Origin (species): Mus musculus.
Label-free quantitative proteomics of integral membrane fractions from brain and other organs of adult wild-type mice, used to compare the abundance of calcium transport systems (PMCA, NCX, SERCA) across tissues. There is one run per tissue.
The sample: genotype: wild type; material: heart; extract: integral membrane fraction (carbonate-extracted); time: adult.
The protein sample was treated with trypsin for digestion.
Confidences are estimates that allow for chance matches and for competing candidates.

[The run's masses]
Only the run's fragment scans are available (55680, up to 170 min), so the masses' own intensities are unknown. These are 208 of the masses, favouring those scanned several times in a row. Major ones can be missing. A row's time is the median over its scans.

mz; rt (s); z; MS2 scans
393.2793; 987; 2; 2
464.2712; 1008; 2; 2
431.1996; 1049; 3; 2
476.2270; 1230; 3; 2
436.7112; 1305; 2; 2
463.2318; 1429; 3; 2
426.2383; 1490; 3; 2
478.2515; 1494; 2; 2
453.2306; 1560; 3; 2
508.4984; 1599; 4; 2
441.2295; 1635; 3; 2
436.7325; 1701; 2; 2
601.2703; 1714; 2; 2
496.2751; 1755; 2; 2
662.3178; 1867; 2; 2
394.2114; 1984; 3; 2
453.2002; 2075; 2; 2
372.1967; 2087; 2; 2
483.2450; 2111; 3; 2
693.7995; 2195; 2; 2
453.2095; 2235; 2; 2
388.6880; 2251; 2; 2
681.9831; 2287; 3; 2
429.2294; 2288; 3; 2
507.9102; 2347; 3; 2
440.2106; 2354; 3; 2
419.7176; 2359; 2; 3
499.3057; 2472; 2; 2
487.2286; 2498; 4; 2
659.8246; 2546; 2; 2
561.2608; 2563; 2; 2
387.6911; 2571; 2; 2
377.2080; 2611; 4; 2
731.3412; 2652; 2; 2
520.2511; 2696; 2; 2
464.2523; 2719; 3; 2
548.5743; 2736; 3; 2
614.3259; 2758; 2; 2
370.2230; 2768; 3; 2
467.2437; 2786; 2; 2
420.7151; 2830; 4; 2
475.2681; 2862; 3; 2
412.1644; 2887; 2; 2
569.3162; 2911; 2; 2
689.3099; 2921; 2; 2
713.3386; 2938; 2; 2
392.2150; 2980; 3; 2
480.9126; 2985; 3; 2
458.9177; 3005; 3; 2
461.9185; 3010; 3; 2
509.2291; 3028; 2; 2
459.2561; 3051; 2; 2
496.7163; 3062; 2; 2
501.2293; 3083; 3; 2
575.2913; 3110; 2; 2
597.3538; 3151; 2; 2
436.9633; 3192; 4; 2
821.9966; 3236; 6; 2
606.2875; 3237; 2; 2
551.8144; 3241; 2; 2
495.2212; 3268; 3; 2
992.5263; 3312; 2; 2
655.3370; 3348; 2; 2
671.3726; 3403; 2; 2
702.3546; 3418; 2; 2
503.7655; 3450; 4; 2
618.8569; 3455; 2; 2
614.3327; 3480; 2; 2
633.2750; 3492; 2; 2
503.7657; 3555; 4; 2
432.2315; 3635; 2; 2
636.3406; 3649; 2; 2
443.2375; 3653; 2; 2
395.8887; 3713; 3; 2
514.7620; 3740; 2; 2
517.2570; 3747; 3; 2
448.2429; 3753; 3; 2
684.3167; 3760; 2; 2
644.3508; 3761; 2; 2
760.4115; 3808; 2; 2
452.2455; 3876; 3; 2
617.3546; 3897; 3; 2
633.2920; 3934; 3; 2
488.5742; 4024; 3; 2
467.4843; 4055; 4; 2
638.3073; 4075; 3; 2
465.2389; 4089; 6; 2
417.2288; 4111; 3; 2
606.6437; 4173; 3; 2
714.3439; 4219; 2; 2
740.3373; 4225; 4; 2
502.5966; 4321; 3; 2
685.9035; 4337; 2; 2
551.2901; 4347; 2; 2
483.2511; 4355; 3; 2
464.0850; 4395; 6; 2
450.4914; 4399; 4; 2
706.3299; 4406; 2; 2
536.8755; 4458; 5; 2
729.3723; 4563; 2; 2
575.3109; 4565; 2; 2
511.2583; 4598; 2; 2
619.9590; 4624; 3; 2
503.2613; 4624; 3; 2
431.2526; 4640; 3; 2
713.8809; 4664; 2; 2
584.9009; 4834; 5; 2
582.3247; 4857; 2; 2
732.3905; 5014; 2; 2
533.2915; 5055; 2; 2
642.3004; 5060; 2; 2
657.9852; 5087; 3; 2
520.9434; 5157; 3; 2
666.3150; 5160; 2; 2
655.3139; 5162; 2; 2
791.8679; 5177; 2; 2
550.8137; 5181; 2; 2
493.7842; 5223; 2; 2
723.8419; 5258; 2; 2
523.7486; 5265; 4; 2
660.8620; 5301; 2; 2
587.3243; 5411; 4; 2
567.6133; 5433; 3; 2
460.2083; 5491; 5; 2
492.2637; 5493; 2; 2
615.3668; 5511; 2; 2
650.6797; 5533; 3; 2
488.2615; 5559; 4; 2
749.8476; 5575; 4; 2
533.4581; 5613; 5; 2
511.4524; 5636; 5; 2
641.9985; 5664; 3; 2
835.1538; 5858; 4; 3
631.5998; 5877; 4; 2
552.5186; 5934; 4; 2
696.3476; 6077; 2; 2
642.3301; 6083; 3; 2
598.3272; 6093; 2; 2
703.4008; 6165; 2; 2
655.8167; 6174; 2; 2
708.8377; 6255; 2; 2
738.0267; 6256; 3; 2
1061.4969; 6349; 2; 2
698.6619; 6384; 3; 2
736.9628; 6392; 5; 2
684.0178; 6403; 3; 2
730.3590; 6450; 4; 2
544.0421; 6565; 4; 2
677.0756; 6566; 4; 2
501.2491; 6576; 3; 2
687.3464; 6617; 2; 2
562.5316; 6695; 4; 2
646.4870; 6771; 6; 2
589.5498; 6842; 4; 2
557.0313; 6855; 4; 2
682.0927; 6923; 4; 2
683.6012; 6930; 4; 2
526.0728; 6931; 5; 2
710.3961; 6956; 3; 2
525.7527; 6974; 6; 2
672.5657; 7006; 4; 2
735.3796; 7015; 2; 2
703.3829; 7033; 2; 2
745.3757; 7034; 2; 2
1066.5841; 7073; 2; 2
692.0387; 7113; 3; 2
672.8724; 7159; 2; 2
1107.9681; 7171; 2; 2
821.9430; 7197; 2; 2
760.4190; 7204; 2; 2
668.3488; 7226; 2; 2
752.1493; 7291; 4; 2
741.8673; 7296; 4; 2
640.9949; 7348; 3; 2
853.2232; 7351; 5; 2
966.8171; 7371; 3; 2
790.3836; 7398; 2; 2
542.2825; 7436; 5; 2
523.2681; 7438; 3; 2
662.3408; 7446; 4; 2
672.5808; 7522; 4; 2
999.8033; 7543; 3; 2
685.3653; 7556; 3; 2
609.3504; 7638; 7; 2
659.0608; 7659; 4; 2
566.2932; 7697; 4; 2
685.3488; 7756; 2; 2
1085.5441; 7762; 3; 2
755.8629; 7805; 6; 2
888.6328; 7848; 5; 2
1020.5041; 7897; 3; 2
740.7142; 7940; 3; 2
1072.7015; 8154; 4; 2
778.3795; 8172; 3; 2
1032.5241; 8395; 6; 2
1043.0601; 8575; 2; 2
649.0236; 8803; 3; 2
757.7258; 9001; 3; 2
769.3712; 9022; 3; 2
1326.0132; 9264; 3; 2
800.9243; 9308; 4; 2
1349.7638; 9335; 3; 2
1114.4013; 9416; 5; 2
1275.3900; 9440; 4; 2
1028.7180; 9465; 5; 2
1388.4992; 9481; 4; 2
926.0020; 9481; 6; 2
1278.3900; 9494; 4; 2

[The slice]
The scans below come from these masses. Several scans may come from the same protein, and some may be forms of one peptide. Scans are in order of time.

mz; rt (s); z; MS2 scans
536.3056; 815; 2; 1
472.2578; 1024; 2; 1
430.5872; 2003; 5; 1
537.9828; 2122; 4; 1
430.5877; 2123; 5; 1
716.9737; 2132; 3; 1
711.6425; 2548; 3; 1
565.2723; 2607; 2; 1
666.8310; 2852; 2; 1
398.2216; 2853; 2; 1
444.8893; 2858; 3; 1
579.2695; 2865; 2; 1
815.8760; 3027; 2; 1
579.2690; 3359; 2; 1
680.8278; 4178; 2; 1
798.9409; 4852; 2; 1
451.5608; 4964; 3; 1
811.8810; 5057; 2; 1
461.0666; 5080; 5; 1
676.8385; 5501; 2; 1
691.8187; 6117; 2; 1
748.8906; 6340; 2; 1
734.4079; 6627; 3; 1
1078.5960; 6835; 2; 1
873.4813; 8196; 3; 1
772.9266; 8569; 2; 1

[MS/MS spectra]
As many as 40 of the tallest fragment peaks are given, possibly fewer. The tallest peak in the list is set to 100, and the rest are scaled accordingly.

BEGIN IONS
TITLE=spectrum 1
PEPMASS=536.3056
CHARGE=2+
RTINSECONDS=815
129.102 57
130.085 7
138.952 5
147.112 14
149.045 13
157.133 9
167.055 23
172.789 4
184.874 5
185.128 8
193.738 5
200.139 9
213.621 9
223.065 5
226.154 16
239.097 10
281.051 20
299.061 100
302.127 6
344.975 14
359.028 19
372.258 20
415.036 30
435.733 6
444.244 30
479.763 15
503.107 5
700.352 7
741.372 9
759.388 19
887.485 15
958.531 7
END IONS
Fragment assignments:
147.112: y1+ +K
372.258: y3+ +PK
759.388: y6+ +EEE
887.485: y7+ +K
444.244: y7++
958.531: y8+ +A
479.763: y8++
185.128: b2+ +LA
700.352: b6+
129.102: y1-H2O+
130.085: y1-NH3+
741.372: y6-H2O+
435.733: y7-NH3++
157.133: a2+
Best match: LAKEEEPKK, 99%
From: MICOS complex subunit Mic27 (Apool, Q78IK4)

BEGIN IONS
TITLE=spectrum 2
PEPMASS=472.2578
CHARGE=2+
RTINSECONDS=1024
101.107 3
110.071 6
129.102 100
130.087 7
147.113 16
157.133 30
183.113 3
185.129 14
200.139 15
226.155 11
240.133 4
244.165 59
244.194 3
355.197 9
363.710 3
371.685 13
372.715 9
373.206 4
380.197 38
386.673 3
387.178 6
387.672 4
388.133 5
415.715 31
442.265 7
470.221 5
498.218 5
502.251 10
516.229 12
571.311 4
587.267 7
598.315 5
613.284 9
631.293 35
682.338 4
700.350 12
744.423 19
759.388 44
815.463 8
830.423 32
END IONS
Against scan 1, the neutral mass is about 128.10 Da lighter. Shared peaks include scan 1's b2+, b6+ and y1+. Shifted by that mass, divided by the ion's charge: that scan's y3+ to 244.165 (y2+ here), y6+ to 631.293 (y5+ here), y7+ to 759.388 (y6+ here), y7++ to 380.197 (y6++ here), y8+ to 830.423 (y7+ here).
Fragment assignments:
147.113: y1+ +K
244.165: y2+ +P
373.206: y3+ +E
502.251: y4+ +E
631.293: y5+ +E
759.388: y6+ +K
380.197: y6++
830.423: y7+ +A
415.715: y7++
185.129: b2+ +LA
442.265: b4+ +KE
571.311: b5+ +E
700.350: b6+ +E
129.102: y1-H2O+
130.087: y1-NH3+
226.155: y2-H2O+
355.197: y3-H2O+
613.284: y5-H2O+
371.685: y6-NH3++
682.338: b6-H2O+
157.133: a2+
200.139: int(AK)
388.133: int(EEE)
516.229: int(KEEE)
101.107: immonium K
Best match: LAKEEEPK, 99%
From: MICOS complex subunit Mic27 (Apool, Q78IK4)

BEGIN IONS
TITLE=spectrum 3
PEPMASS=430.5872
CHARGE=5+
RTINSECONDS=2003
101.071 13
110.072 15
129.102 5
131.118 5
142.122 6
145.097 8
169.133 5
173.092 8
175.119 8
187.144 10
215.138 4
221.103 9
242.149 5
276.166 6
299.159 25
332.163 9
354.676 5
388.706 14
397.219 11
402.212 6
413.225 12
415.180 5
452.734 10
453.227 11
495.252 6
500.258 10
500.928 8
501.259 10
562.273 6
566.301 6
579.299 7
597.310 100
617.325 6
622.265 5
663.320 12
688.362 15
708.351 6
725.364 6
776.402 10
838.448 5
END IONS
Fragment assignments:
175.119: y1+ +R
276.166: y2+ +T
622.265: y10++
415.180: y10+++
332.163: a3+
101.071: immonium Q
110.072: immonium H
Best match: LMDHGQSHPDDKDM(ox)YSTR, 60%
From: MICOS complex subunit Mic27 (Apool, Q78IK4), if the peptide is right

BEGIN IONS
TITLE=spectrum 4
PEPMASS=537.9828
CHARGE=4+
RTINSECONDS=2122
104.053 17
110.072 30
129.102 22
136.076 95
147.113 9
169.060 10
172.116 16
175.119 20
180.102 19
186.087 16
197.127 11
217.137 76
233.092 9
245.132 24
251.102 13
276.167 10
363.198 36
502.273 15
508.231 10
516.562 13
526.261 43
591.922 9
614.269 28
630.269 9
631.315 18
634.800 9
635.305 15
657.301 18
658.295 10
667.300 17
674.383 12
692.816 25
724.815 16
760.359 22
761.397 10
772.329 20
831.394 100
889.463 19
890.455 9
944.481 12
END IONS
Fragment assignments:
175.119: y1+ +R
276.167: y2+ +T
363.198: y3+ +S
526.261: y4+ +Y
657.301: y5+ +M
772.329: y6+ +D
508.231: y8++ +DK
614.269: y10++ +PD
591.922: y15+++
630.269: y16+++ +D
197.127: b2-CH4SO+
104.053: immonium M
110.072: immonium H
136.076: immonium Y
Best match: LM(ox)DHGQSHPDDKDMYSTR, 98%
From: MICOS complex subunit Mic27 (Apool, Q78IK4)
Probable second peptide in the scan: MIAEEAQQR (2+), giving b2+ 245.132, y4+ 502.273, y5+ 631.315, y6+ 760.359, y7+ 831.394, y8+ 944.481

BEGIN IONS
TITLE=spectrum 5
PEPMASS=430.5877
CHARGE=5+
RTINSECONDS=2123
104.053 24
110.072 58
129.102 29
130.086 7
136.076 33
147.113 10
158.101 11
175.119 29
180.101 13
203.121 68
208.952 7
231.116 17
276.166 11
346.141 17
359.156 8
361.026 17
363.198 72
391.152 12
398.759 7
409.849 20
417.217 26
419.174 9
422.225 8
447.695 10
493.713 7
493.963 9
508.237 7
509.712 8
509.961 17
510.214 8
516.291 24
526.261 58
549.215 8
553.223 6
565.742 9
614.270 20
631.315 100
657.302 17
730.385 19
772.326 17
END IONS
Same neutral mass as scan 4, at another charge and at about the same time. Recurring here: scan 4's y1+, y2+, y3+, y4+, y5+, y6+ and y10++.
Fragment assignments:
175.119: y1+ +R
276.166: y2+ +T
363.198: y3+ +S
526.261: y4+ +Y
657.302: y5+ +M
772.326: y6+ +D
565.742: y9++ +DDK
614.270: y10++ +P
409.849: y10+++
359.156: int(DDK)
104.053: immonium M
110.072: immonium H
136.076: immonium Y
Best match: LM(ox)DHGQSHPDDKDMYSTR, 99%
From: MICOS complex subunit Mic27 (Apool, Q78IK4)
Probable second peptide in the scan: MVDVGGQR (2+), giving b2+ 231.116, b3+ 346.141, y4+ 417.217, y5+ 516.291, y6+ 631.315, y7+ 730.385

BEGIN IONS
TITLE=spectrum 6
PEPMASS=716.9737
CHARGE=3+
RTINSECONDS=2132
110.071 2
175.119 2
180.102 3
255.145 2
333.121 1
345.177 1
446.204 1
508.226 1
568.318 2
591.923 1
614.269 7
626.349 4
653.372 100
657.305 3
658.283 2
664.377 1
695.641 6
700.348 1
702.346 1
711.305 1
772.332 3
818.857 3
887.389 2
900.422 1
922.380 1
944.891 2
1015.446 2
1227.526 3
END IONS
The same neutral mass as scan 4, at another charge and at about the same time. The peaks in common include that scan's y1+, y5+, y6+, y8++, y10++ and y15+++.
Fragment assignments:
175.119: y1+ +R
657.305: y5+
772.332: y6+ +D
900.422: y7+ +K
1015.446: y8+ +D
508.226: y8++
1227.526: y10+ +PD
614.269: y10++
818.857: y14++
887.389: y15++ +H
591.923: y15+++
944.891: y16++ +D
922.380: b8+
695.641: parent-CH4SO+++
711.305: parent-NH3+++
110.071: immonium H
Best match: LM(ox)DHGQSHPDDKDMYSTR, 99%
From: MICOS complex subunit Mic27 (Apool, Q78IK4)

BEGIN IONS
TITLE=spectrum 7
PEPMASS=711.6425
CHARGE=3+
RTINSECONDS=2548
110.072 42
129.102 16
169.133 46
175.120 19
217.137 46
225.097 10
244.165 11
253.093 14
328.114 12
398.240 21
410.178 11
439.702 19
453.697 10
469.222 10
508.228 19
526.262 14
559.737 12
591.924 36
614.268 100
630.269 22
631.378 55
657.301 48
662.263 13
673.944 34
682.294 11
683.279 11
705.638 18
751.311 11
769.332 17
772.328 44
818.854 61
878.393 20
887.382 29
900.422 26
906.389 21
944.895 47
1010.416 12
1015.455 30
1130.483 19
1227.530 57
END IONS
Relative to scan 6, this peptide measures about 15.99 Da lighter. Shared peaks include scan 6's y8+, y8++, y10+, y10++, y14++, y15++, y15+++ and y16++. Moved by the same mass: that scan's b8+ to 906.389.
Fragment assignments:
175.120: y1+ +R
526.262: y4+ +YST
657.301: y5+ +M
772.328: y6+ +D
900.422: y7+ +K
1015.455: y8+ +D
508.228: y8++
1130.483: y9+ +D
1227.530: y10+ +P
614.268: y10++
818.854: y14++
887.382: y15++ +H
591.924: y15+++
944.895: y16++ +D
630.269: y16+++
1010.416: y17++ +M
673.944: y17+++
682.294: b6+
769.332: b7+ +S
906.389: b8+ +H
453.697: b8++
559.737: b10++ +PD
751.311: b7-H2O+
217.137: a2+
878.393: a8+
705.638: parent-H2O+++
225.097: int(SH)
253.093: int(DH)
328.114: int(PDD)
410.178: int(HGQS)
110.072: immonium H
Best match: LMDHGQSHPDDKDMYSTR, 99%
From: MICOS complex subunit Mic27 (Apool, Q78IK4)

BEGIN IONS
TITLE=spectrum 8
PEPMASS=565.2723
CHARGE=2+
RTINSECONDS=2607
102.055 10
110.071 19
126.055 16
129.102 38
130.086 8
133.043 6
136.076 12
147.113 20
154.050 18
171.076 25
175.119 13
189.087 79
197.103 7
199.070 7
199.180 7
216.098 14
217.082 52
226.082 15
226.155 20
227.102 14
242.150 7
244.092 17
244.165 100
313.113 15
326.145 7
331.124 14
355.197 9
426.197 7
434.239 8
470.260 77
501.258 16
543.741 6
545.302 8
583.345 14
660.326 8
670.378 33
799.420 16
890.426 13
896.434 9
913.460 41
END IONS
Fragment assignments:
147.113: y1+ +K
244.165: y2+ +P
470.260: y4+ +PE
583.345: y5+ +L
670.378: y6+ +S
799.420: y7+ +E
913.460: y8+ +N
217.082: b2+ +SE
331.124: b3+ +N
129.102: y1-H2O+
130.086: y1-NH3+
226.155: y2-H2O+
355.197: y3-H2O+
896.434: y8-NH3+
199.070: b2-H2O+
313.113: b3-H2O+
189.087: a2+
216.098: int(EN-CO)
226.082: int(EN-H2O)
227.102: int(PE)
244.092: int(EN)
102.055: immonium E
Best match: SENESLPEPK, 99%
From: MICOS complex subunit Mic27 (Apool, Q78IK4)

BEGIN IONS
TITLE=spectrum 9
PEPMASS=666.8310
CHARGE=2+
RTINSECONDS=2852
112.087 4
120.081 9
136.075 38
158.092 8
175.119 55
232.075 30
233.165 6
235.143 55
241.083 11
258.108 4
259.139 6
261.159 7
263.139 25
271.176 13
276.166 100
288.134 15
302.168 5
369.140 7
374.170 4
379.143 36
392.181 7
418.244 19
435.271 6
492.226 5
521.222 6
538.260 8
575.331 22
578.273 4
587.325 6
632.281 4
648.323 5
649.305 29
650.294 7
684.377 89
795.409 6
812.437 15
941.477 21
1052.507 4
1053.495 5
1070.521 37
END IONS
Fragment assignments:
175.119: y1+ +R
587.325: y5+
684.377: y6+ +P
812.437: y7+ +Q
941.477: y8+ +E
1070.521: y9+ +E
263.139: b2+ +YV
392.181: b3+ +E
521.222: b4+ +E
158.092: y1-NH3+
795.409: y7-NH3+
1052.507: y9-H2O+
1053.495: y9-NH3+
374.170: b3-H2O+
235.143: a2+
258.108: int(EQ)
112.087: immonium R-NH3
136.075: immonium Y
Best match: YVEEQPGNLQR, 99%
From: MICOS complex subunit Mic27 (Apool, Q78IK4)

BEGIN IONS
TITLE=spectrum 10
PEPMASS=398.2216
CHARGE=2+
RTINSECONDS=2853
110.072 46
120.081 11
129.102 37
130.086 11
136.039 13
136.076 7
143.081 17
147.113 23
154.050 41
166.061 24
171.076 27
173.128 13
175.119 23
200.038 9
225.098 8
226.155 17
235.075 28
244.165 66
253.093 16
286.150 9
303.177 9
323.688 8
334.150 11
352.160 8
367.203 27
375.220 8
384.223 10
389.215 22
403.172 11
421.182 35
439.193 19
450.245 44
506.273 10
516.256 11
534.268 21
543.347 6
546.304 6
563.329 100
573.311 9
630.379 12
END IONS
Fragment assignments:
147.113: y1+ +K
244.165: y2+ +P
543.347: y5+ +VSL
630.379: y6+ +S
166.061: b1+ +(fo)-H
253.093: b2+ +S
352.160: b3+ +V
439.193: b4+ +S
129.102: y1-H2O+
130.086: y1-NH3+
226.155: y2-H2O+
334.150: b3-H2O+
421.182: b4-H2O+
534.268: b5-H2O+
225.098: a2+
389.215: parent-H2O++
110.072: immonium H
Best match: (fo)-HSVSLPK, 85%
From: MICOS complex subunit Mic27 (Apool, Q78IK4)

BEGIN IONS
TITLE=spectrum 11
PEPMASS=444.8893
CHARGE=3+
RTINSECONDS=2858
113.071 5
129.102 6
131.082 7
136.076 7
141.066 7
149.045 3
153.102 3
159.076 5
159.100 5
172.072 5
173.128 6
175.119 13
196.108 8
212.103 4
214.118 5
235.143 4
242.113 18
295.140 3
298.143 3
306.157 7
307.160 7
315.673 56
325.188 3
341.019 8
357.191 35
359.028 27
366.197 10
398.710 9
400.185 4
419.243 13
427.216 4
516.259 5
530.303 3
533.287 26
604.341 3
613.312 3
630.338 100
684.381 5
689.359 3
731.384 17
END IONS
Fragment assignments:
175.119: y1+ +R
530.303: y4+ +NLQ
684.381: y6+ +PG
235.143: a2+
136.076: immonium Y
Best match: YVEEQPGNLQR, 90%
From: MICOS complex subunit Mic27 (Apool, Q78IK4)

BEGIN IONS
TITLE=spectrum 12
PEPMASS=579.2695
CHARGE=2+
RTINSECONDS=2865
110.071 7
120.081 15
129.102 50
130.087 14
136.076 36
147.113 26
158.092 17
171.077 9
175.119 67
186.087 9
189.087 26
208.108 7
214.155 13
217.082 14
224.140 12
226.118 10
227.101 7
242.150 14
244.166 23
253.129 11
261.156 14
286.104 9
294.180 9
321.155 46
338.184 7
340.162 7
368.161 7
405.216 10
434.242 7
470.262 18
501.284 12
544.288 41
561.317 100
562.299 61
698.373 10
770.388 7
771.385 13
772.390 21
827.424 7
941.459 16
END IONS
Against scan 8, the neutral mass is about 27.99 Da heavier. The peaks in common include that scan's b2+, y1+, y2+ and y4+. Moved by the same mass: that scan's y6+ to 698.373, y7+ to 827.424, y8+ to 941.459.
Fragment assignments:
147.113: y1+ +K
244.166: y2+ +P
470.262: y4+ +PE
698.373: y6+ +S(fo)L
827.424: y7+ +E
941.459: y8+ +N
217.082: b2+ +SE
129.102: y1-H2O+
130.087: y1-NH3+
189.087: a2+
Best match: SENES(fo)LPEPK, 90%
From: MICOS complex subunit Mic27 (Apool, Q78IK4)

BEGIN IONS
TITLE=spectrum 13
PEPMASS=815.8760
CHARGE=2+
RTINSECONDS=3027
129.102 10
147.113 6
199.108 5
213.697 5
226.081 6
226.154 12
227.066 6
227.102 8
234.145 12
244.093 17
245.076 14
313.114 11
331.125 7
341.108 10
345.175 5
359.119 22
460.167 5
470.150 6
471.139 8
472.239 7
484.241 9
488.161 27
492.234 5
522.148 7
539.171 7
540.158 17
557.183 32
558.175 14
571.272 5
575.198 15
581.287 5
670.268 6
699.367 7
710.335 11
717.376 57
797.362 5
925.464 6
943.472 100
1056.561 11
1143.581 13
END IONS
Compared with scan 12, this peptide measures about 473.21 Da heavier. Shared peaks include that scan's y1+. Moved by the same mass: scan 12's y2+ to 717.376 (y6+ here), y4+ to 943.472 (y8+ here).
Fragment assignments:
147.113: y1+ +K
234.145: y2+ +S
492.234: y4+ +EE
717.376: y6+ +PK
943.472: y8+ +PE
472.239: y8++
1056.561: y9+ +L
1143.581: y10+ +S
245.076: b2+ +S(fo)E
359.119: b3+ +N
488.161: b4+ +E
575.198: b5+ +S
129.102: y1-H2O+
345.175: y3-H2O+
699.367: y6-H2O+
925.464: y8-H2O+
227.066: b2-H2O+
341.108: b3-H2O+
470.150: b4-H2O+
471.139: b4-NH3+
557.183: b5-H2O+
558.175: b5-NH3+
670.268: b6-H2O+
331.125: a3+
460.167: a4+
199.108: int(PE-CO)
226.081: int(EN-H2O)
226.154: int(PK)
227.102: int(PE)
244.093: int(EN)
484.241: int(EPKE)
571.272: int(PKEES)
710.335: int(PEPKEE)
Best match: S(fo)ENESLPEPKEESK, 50%; or (fo)-SENESLPEPKEESK, 35%
The fragments leave the site open.
From: MICOS complex subunit Mic27 (Apool, Q78IK4)

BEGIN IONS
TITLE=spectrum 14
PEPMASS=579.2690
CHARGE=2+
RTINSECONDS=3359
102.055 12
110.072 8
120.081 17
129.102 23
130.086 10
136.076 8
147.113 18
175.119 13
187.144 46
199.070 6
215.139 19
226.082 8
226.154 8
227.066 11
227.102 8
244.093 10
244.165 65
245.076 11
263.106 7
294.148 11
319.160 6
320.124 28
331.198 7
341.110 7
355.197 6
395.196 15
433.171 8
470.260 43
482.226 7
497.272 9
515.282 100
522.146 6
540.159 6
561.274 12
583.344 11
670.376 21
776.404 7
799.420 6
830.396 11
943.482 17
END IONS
The same precursor as scan 12, but 8 min later. A modification may sit on another residue here, which would move the fragments between the two sites. Recurring here: scan 12's y1+, y2+ and y4+.
Fragment assignments:
147.113: y1+ +K
244.165: y2+ +P
470.260: y4+ +PE
583.344: y5+ +L
670.376: y6+ +S
799.420: y7+ +E
245.076: b2+ +(fo)-SE
129.102: y1-H2O+
130.086: y1-NH3+
226.154: y2-H2O+
355.197: y3-H2O+
227.066: b2-H2O+
341.110: b3-H2O+
102.055: immonium E
Best match: (fo)-SENESLPEPK, 60%; or S(fo)ENESLPEPK, 30%
The fragments leave the site open.
From: MICOS complex subunit Mic27 (Apool, Q78IK4)

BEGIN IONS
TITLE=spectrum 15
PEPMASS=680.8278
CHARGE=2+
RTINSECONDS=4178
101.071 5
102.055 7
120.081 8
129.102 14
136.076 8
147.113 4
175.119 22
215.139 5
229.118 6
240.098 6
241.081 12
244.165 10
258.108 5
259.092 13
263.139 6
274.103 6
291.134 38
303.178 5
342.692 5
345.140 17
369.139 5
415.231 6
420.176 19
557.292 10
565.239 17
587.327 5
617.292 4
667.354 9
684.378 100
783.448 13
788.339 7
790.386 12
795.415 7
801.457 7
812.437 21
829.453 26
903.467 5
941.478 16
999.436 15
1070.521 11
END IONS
Against scan 9, the neutral mass is about 27.99 Da heavier. Shared peaks include scan 9's y1+, y5+, y6+, y7+, y8+ and y9+. Moved by the same mass: scan 9's b2+ to 291.134, b3+ to 420.176.
Fragment assignments:
175.119: y1+ +R
303.178: y2+ +Q
587.327: y5+ +GNL
684.378: y6+ +P
342.692: y6++
812.437: y7+ +Q
941.478: y8+ +E
1070.521: y9+ +E
291.134: b2+ +(fo)-YV
420.176: b3+ +E
667.354: y6-NH3+
795.415: y7-NH3+
263.139: a2+
229.118: int(VE)
240.098: int(EQ-H2O)
241.081: int(EE-H2O)
258.108: int(EQ)
259.092: int(EE)
101.071: immonium Q
102.055: immonium E
136.076: immonium Y
Best match: (fo)-YVEEQPGNLQR, 85%
From: MICOS complex subunit Mic27 (Apool, Q78IK4)

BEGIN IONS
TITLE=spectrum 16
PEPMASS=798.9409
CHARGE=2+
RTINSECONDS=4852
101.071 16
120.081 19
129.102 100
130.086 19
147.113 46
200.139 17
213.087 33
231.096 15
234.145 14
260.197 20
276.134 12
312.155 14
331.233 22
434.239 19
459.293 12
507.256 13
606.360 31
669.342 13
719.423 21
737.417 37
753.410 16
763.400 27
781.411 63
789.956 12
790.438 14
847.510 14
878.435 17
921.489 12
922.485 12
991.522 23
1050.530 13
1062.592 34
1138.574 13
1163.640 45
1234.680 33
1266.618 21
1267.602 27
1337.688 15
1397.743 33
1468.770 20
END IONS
Fragment assignments:
147.113: y1+ +K
260.197: y2+ +I
331.233: y3+ +A
459.293: y4+ +Q
606.360: y5+ +F
847.510: y7+ +QI
1062.592: y9+ +SQ
1163.640: y10+ +T
1234.680: y11+ +A
1397.743: y12+ +Y
1468.770: y13+ +A
200.139: b2+ +KA
434.239: b4+ +YA
878.435: b8+
991.522: b9+ +I
1337.688: b12+ +FQA
669.342: b12++
129.102: y1-H2O+
130.086: y1-NH3+
276.134: int(FQ)
101.071: immonium Q
120.081: immonium F
Best match: KAYATSQQIFQAIK, 99%
From: MICOS complex subunit Mic27 (Apool, Q78IK4)

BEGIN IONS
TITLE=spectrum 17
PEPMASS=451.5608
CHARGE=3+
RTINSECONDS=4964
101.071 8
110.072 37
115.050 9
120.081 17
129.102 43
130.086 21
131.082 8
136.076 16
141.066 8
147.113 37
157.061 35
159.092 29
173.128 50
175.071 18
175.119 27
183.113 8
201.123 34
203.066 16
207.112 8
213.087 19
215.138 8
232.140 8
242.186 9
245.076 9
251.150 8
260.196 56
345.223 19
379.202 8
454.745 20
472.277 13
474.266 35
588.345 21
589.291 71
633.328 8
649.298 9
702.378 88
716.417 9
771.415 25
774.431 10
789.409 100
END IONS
Fragment assignments:
147.113: y1+ +K
260.196: y2+ +L
472.277: y4+ +PD
454.745: y8++
633.328: y11++ +DEI
203.066: b2+ +SD
129.102: y1-H2O+
130.086: y1-NH3+
242.186: y2-H2O+
175.071: a2+
110.072: immonium H
Best match: SDEIHAS(fo)LPDLK, 85%
From: MICOS complex subunit Mic27 (Apool, Q78IK4)

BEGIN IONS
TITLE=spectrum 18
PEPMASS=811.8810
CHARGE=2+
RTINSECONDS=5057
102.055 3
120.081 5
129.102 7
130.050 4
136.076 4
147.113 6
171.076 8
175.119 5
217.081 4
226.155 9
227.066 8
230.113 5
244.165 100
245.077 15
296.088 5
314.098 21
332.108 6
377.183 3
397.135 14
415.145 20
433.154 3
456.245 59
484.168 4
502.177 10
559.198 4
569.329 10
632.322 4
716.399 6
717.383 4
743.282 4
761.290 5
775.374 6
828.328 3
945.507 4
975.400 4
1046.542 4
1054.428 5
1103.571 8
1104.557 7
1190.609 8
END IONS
Fragment assignments:
147.113: y1+ +K
244.165: y2+ +P
456.245: y4+ +PD
569.329: y5+ +I
716.399: y6+ +F
945.507: y8+ +TQ
1046.542: y9+ +T
1103.571: y10+ +G
1190.609: y11+ +S
245.077: b2+ +(fo)-SE
332.108: b3+ +S
433.154: b4+ +T
1054.428: b10+
129.102: y1-H2O+
226.155: y2-H2O+
227.066: b2-H2O+
314.098: b3-H2O+
415.145: b4-H2O+
502.177: b5-H2O+
559.198: b6-H2O+
761.290: b8-H2O+
217.081: a2+
230.113: int(TQ)
377.183: int(TQF)
102.055: immonium E
120.081: immonium F
Best match: (fo)-SESTSGTTQFIPDPK, 55%; or S(fo)ESTSGTTQFIPDPK, 35%
The fragments leave the site open.
From: MICOS complex subunit Mic27 (Apool, Q78IK4)

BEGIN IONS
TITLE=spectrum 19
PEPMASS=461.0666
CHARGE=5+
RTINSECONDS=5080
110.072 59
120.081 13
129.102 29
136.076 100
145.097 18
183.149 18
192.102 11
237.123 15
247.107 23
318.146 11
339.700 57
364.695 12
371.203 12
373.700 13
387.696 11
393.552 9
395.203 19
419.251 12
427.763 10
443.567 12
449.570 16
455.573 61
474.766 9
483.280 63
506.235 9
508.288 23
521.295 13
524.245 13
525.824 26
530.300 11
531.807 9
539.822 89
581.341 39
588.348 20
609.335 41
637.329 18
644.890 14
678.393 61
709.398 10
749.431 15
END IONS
Fragment assignments:
371.203: y3+ +HSK
581.341: y5+ +PL
678.393: y6+ +P
339.700: y6++
749.431: y7+ +A
419.251: b7++
483.280: b8++ +Q
539.822: b9++ +L
588.348: b10++ +P
644.890: b11++ +I
129.102: y1-H2O+
120.081: b2-H2O++
474.766: b8-NH3++
110.072: immonium H
136.076: immonium Y
Best match: KQLVRPDQLPIYTAPPLHSK, 90%
From: MICOS complex subunit Mic27 (Apool, Q78IK4)

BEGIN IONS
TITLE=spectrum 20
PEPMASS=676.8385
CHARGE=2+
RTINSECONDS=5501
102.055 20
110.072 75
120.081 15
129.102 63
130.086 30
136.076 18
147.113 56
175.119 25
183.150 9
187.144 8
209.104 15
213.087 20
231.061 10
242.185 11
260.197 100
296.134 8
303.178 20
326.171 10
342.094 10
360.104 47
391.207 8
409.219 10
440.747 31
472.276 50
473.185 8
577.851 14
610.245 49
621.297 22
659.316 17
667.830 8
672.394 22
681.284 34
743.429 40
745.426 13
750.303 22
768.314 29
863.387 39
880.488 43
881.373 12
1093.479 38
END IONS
Same neutral mass as scan 17, in a different charge state, but 9 min later. A modification may sit on another residue here, which would move the fragments between the two sites. Recurring here: that scan's y1+, y2+ and y4+.
Fragment assignments:
147.113: y1+ +K
260.197: y2+ +L
472.276: y4+ +PD
672.394: y6+ +SL
743.429: y7+ +A
880.488: y8+ +H
440.747: y8++
231.061: b2+ +(fo)-SD
360.104: b3+ +E
473.185: b4+ +I
610.245: b5+ +H
681.284: b6+ +A
768.314: b7+ +S
1093.479: b10+ +LPD
129.102: y1-H2O+
130.086: y1-NH3+
242.185: y2-H2O+
342.094: b3-H2O+
750.303: b7-H2O+
863.387: b8-H2O+
667.830: parent-H2O++
209.104: int(HA)
213.087: int(PD)
296.134: int(HAS)
326.171: int(LPD)
409.219: int(IHAS)
102.055: immonium E
110.072: immonium H
Best match: (fo)-SDEIHASLPDLK, 65%; or S(fo)DEIHASLPDLK, 25%
The fragments leave the site open.
From: MICOS complex subunit Mic27 (Apool, Q78IK4)

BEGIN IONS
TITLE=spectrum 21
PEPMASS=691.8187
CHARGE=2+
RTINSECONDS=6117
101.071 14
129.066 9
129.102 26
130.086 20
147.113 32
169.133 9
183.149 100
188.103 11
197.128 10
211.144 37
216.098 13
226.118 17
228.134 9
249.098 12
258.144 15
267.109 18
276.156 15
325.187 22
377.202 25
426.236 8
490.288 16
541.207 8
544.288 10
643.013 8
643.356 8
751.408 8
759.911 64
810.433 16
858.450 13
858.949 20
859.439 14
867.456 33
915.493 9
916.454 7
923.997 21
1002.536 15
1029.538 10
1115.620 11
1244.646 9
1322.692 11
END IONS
Fragment assignments:
147.113: y1+ +K
541.207: y4+ +GWC(triox)
129.102: y1-H2O+
130.086: y1-NH3+
276.156: a3+
Best match: TTTVYYIGWC(triox)K, 40%
From: MICOS complex subunit Mic27 (Apool, Q78IK4), if the peptide is right

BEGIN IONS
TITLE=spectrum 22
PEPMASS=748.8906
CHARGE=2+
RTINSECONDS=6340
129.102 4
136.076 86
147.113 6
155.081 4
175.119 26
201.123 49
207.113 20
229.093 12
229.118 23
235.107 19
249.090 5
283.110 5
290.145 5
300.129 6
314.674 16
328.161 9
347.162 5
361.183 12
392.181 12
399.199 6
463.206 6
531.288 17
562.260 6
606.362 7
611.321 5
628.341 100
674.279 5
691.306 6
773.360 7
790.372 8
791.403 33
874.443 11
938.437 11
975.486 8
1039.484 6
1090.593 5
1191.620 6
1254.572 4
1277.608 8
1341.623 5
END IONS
Fragment assignments:
147.113: y1+ +K
606.362: y5+
1090.593: y9+
235.107: b2+ +AY
129.102: y1-H2O+
207.113: a2+
136.076: immonium Y
Best match: AYATS(fo)QQIFQAIK, 35%
From: MICOS complex subunit Mic27 (Apool, Q78IK4), if the peptide is right

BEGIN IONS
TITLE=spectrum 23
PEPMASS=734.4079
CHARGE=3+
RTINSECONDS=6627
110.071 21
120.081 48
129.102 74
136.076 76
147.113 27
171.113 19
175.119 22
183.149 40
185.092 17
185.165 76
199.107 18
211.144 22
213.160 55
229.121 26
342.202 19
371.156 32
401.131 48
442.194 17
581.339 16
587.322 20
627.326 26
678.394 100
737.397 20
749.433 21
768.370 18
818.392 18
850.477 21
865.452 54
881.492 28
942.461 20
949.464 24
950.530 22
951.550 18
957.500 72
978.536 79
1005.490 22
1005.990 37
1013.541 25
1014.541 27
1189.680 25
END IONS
Compared with scan 19, this peptide measures about 100.09 Da lighter. The peaks in common include scan 19's y5+, y6+ and y7+.
Fragment assignments:
147.113: y1+ +K
581.339: y5+
678.394: y6+ +P
749.433: y7+ +A
850.477: y8+ +T
1013.541: y9+ +Y
737.397: b6+
865.452: b7+ +Q
978.536: b8+ +L
129.102: y1-H2O+
110.071: immonium H
136.076: immonium Y
1014.541: y9+ isotope
Best match: (fo)-QLVRPDQLPIYTAPPLHSK, 60%
From: MICOS complex subunit Mic27 (Apool, Q78IK4), if the peptide is right

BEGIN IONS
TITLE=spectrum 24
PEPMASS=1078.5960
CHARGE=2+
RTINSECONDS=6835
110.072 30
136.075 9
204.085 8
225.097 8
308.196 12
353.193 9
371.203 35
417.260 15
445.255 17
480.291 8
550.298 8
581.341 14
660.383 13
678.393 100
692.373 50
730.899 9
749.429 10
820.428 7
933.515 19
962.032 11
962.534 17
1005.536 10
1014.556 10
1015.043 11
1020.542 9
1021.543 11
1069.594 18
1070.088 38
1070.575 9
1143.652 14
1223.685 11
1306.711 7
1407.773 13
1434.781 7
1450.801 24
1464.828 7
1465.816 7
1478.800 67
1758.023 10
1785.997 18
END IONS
Compared with scan 19, this peptide measures about 145.12 Da lighter. Shared peaks include that scan's y3+, y5+, y6+ and y7+.
Fragment assignments:
371.203: y3+ +HSK
581.341: y5+ +PL
678.393: y6+ +P
749.429: y7+ +A
1223.685: y11+
1464.828: y13+ +QL
480.291: b4+
692.373: b6+ +PD
820.428: b7+ +Q
933.515: b8+ +L
1143.652: b10+ +PI
1306.711: b11+ +Y
1407.773: b12+ +T
1478.800: b13+ +A
1785.997: b16+ +PPL
962.032: b17++ +H
1005.536: b18++ +S
353.193: y3-H2O+
660.383: y6-H2O+
1014.556: y18-NH3++
730.899: b13-H2O++
1450.801: a13+
1069.594: parent-H2O++
1070.088: parent-NH3++
225.097: int(HS)
308.196: int(PPL)
445.255: int(PPLH)
110.072: immonium H
136.075: immonium Y
962.534: b17++ isotope
Best match: (pyro)-QLVRPDQLPIYTAPPLHSK, 99%
From: MICOS complex subunit Mic27 (Apool, Q78IK4)

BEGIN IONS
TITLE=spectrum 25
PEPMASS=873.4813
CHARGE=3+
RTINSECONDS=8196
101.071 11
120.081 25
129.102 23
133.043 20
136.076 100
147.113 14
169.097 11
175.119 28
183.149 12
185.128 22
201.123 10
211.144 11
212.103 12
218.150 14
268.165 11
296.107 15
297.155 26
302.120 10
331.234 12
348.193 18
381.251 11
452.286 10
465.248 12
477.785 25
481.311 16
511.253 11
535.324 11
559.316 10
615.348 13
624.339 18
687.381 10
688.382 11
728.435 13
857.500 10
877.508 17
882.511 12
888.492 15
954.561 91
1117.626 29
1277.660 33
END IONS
Fragment assignments:
147.113: y1+ +K
218.150: y2+ +A
331.234: y3+ +I
954.561: y9+
477.785: y9++
1117.626: y10+ +Y
559.316: y10++
1277.660: y11+ +C(cam)
185.128: b2+ +IA
348.193: b3+ +Y
615.348: b6+ +PLG
728.435: b7+ +L
129.102: y1-H2O+
201.123: y2-NH3+
882.511: b9-H2O+
169.097: int(PA)
183.149: int(PL-CO)
211.144: int(PL)
268.165: int(PLG)
297.155: int(PAQ)
381.251: int(PLGL)
452.286: int(PLGLA)
511.253: int(PAQS(fo)V)
624.339: int(PAQS(fo)VI)
101.071: immonium Q
133.043: immonium C(cam)
136.076: immonium Y
Best match: IAYPLGLATLGATVC(cam)YPAQS(fo)VIIAK, 35%
From: MICOS complex subunit Mic27 (Apool, Q78IK4), if the peptide is right

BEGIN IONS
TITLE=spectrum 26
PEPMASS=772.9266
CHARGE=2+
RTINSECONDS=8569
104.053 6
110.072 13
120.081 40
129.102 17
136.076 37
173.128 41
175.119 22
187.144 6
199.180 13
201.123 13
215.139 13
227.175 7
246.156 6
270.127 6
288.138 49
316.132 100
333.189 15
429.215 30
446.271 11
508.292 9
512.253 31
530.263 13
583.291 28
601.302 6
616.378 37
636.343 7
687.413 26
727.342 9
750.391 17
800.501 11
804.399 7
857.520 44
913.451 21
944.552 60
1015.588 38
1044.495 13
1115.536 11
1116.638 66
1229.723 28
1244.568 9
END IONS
Fragment assignments:
175.119: y1+ +R
246.156: y2+ +A
333.189: y3+ +S
446.271: y4+ +L
616.378: y6+ +GL
687.413: y7+ +A
800.501: y8+ +L
857.520: y9+ +G
944.552: y10+ +S
1015.588: y11+ +A
508.292: y11++
1116.638: y12+ +T
1229.723: y13+ +I
316.132: b3+ +(fo)-MGV
429.215: b4+ +I
530.263: b5+ +T
601.302: b6+ +A
512.253: b5-H2O+
583.291: b6-H2O+
727.342: b8-H2O+
288.138: a3+
173.128: int(LS-CO)
187.144: int(IT-CO)
199.180: int(LL-CO)
201.123: int(LS)
215.139: int(IT)
227.175: int(LL)
104.053: immonium M
Best match: (fo)-MGVITASGLAGLLSAR, 85%
From: MICOS complex subunit Mic27 (Apool, Q78IK4)

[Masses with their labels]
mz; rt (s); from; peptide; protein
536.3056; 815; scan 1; LAKEEEPKK; Apool
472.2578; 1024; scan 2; LAKEEEPK; Apool
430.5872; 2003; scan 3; LMDHGQSHPDDKDM(ox)YSTR (uncertain); Apool, if the peptide is right
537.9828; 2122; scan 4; LM(ox)DHGQSHPDDKDMYSTR; Apool
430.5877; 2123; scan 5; LM(ox)DHGQSHPDDKDMYSTR; Apool
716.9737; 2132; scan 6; LM(ox)DHGQSHPDDKDMYSTR; Apool
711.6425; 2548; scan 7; LMDHGQSHPDDKDMYSTR; Apool
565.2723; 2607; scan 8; SENESLPEPK; Apool
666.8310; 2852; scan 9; YVEEQPGNLQR; Apool
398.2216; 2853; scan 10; (fo)-HSVSLPK; Apool
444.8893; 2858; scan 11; YVEEQPGNLQR; Apool
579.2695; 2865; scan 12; SENES(fo)LPEPK; Apool
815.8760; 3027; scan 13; S(fo)ENESLPEPKEESK (site uncertain); Apool
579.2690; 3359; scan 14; (fo)-SENESLPEPK (site uncertain); Apool
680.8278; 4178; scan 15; (fo)-YVEEQPGNLQR; Apool
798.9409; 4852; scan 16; KAYATSQQIFQAIK; Apool
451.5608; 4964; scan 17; SDEIHAS(fo)LPDLK; Apool
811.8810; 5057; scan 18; (fo)-SESTSGTTQFIPDPK (site uncertain); Apool
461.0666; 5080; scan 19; KQLVRPDQLPIYTAPPLHSK; Apool
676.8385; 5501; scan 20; (fo)-SDEIHASLPDLK (site uncertain); Apool
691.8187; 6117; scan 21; TTTVYYIGWC(triox)K (only a guess); Apool, if the peptide is right
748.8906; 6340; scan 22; AYATS(fo)QQIFQAIK (only a guess); Apool, if the peptide is right
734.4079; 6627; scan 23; (fo)-QLVRPDQLPIYTAPPLHSK (uncertain); Apool, if the peptide is right
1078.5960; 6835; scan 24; (pyro)-QLVRPDQLPIYTAPPLHSK; Apool
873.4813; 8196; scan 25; IAYPLGLATLGATVC(cam)YPAQS(fo)VIIAK (only a guess); Apool, if the peptide is right
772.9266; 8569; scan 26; (fo)-MGVITASGLAGLLSAR; Apool

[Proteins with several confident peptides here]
- Scans 1, 2, 4, 5, 6, 7, 8, 9, 10, 11, 12, 13, 14, 15, 16, 17, 18, 19, 20, 24 and 26: 13 peptides of MICOS complex subunit Mic27 (Apool, Q78IK4). These scans cover residues 25-63, 115-130, 167-180, 187-200, 204-222 and 232-264 of its 265 residues. Scans 3, 21, 22, 23 and 25 may belong here too.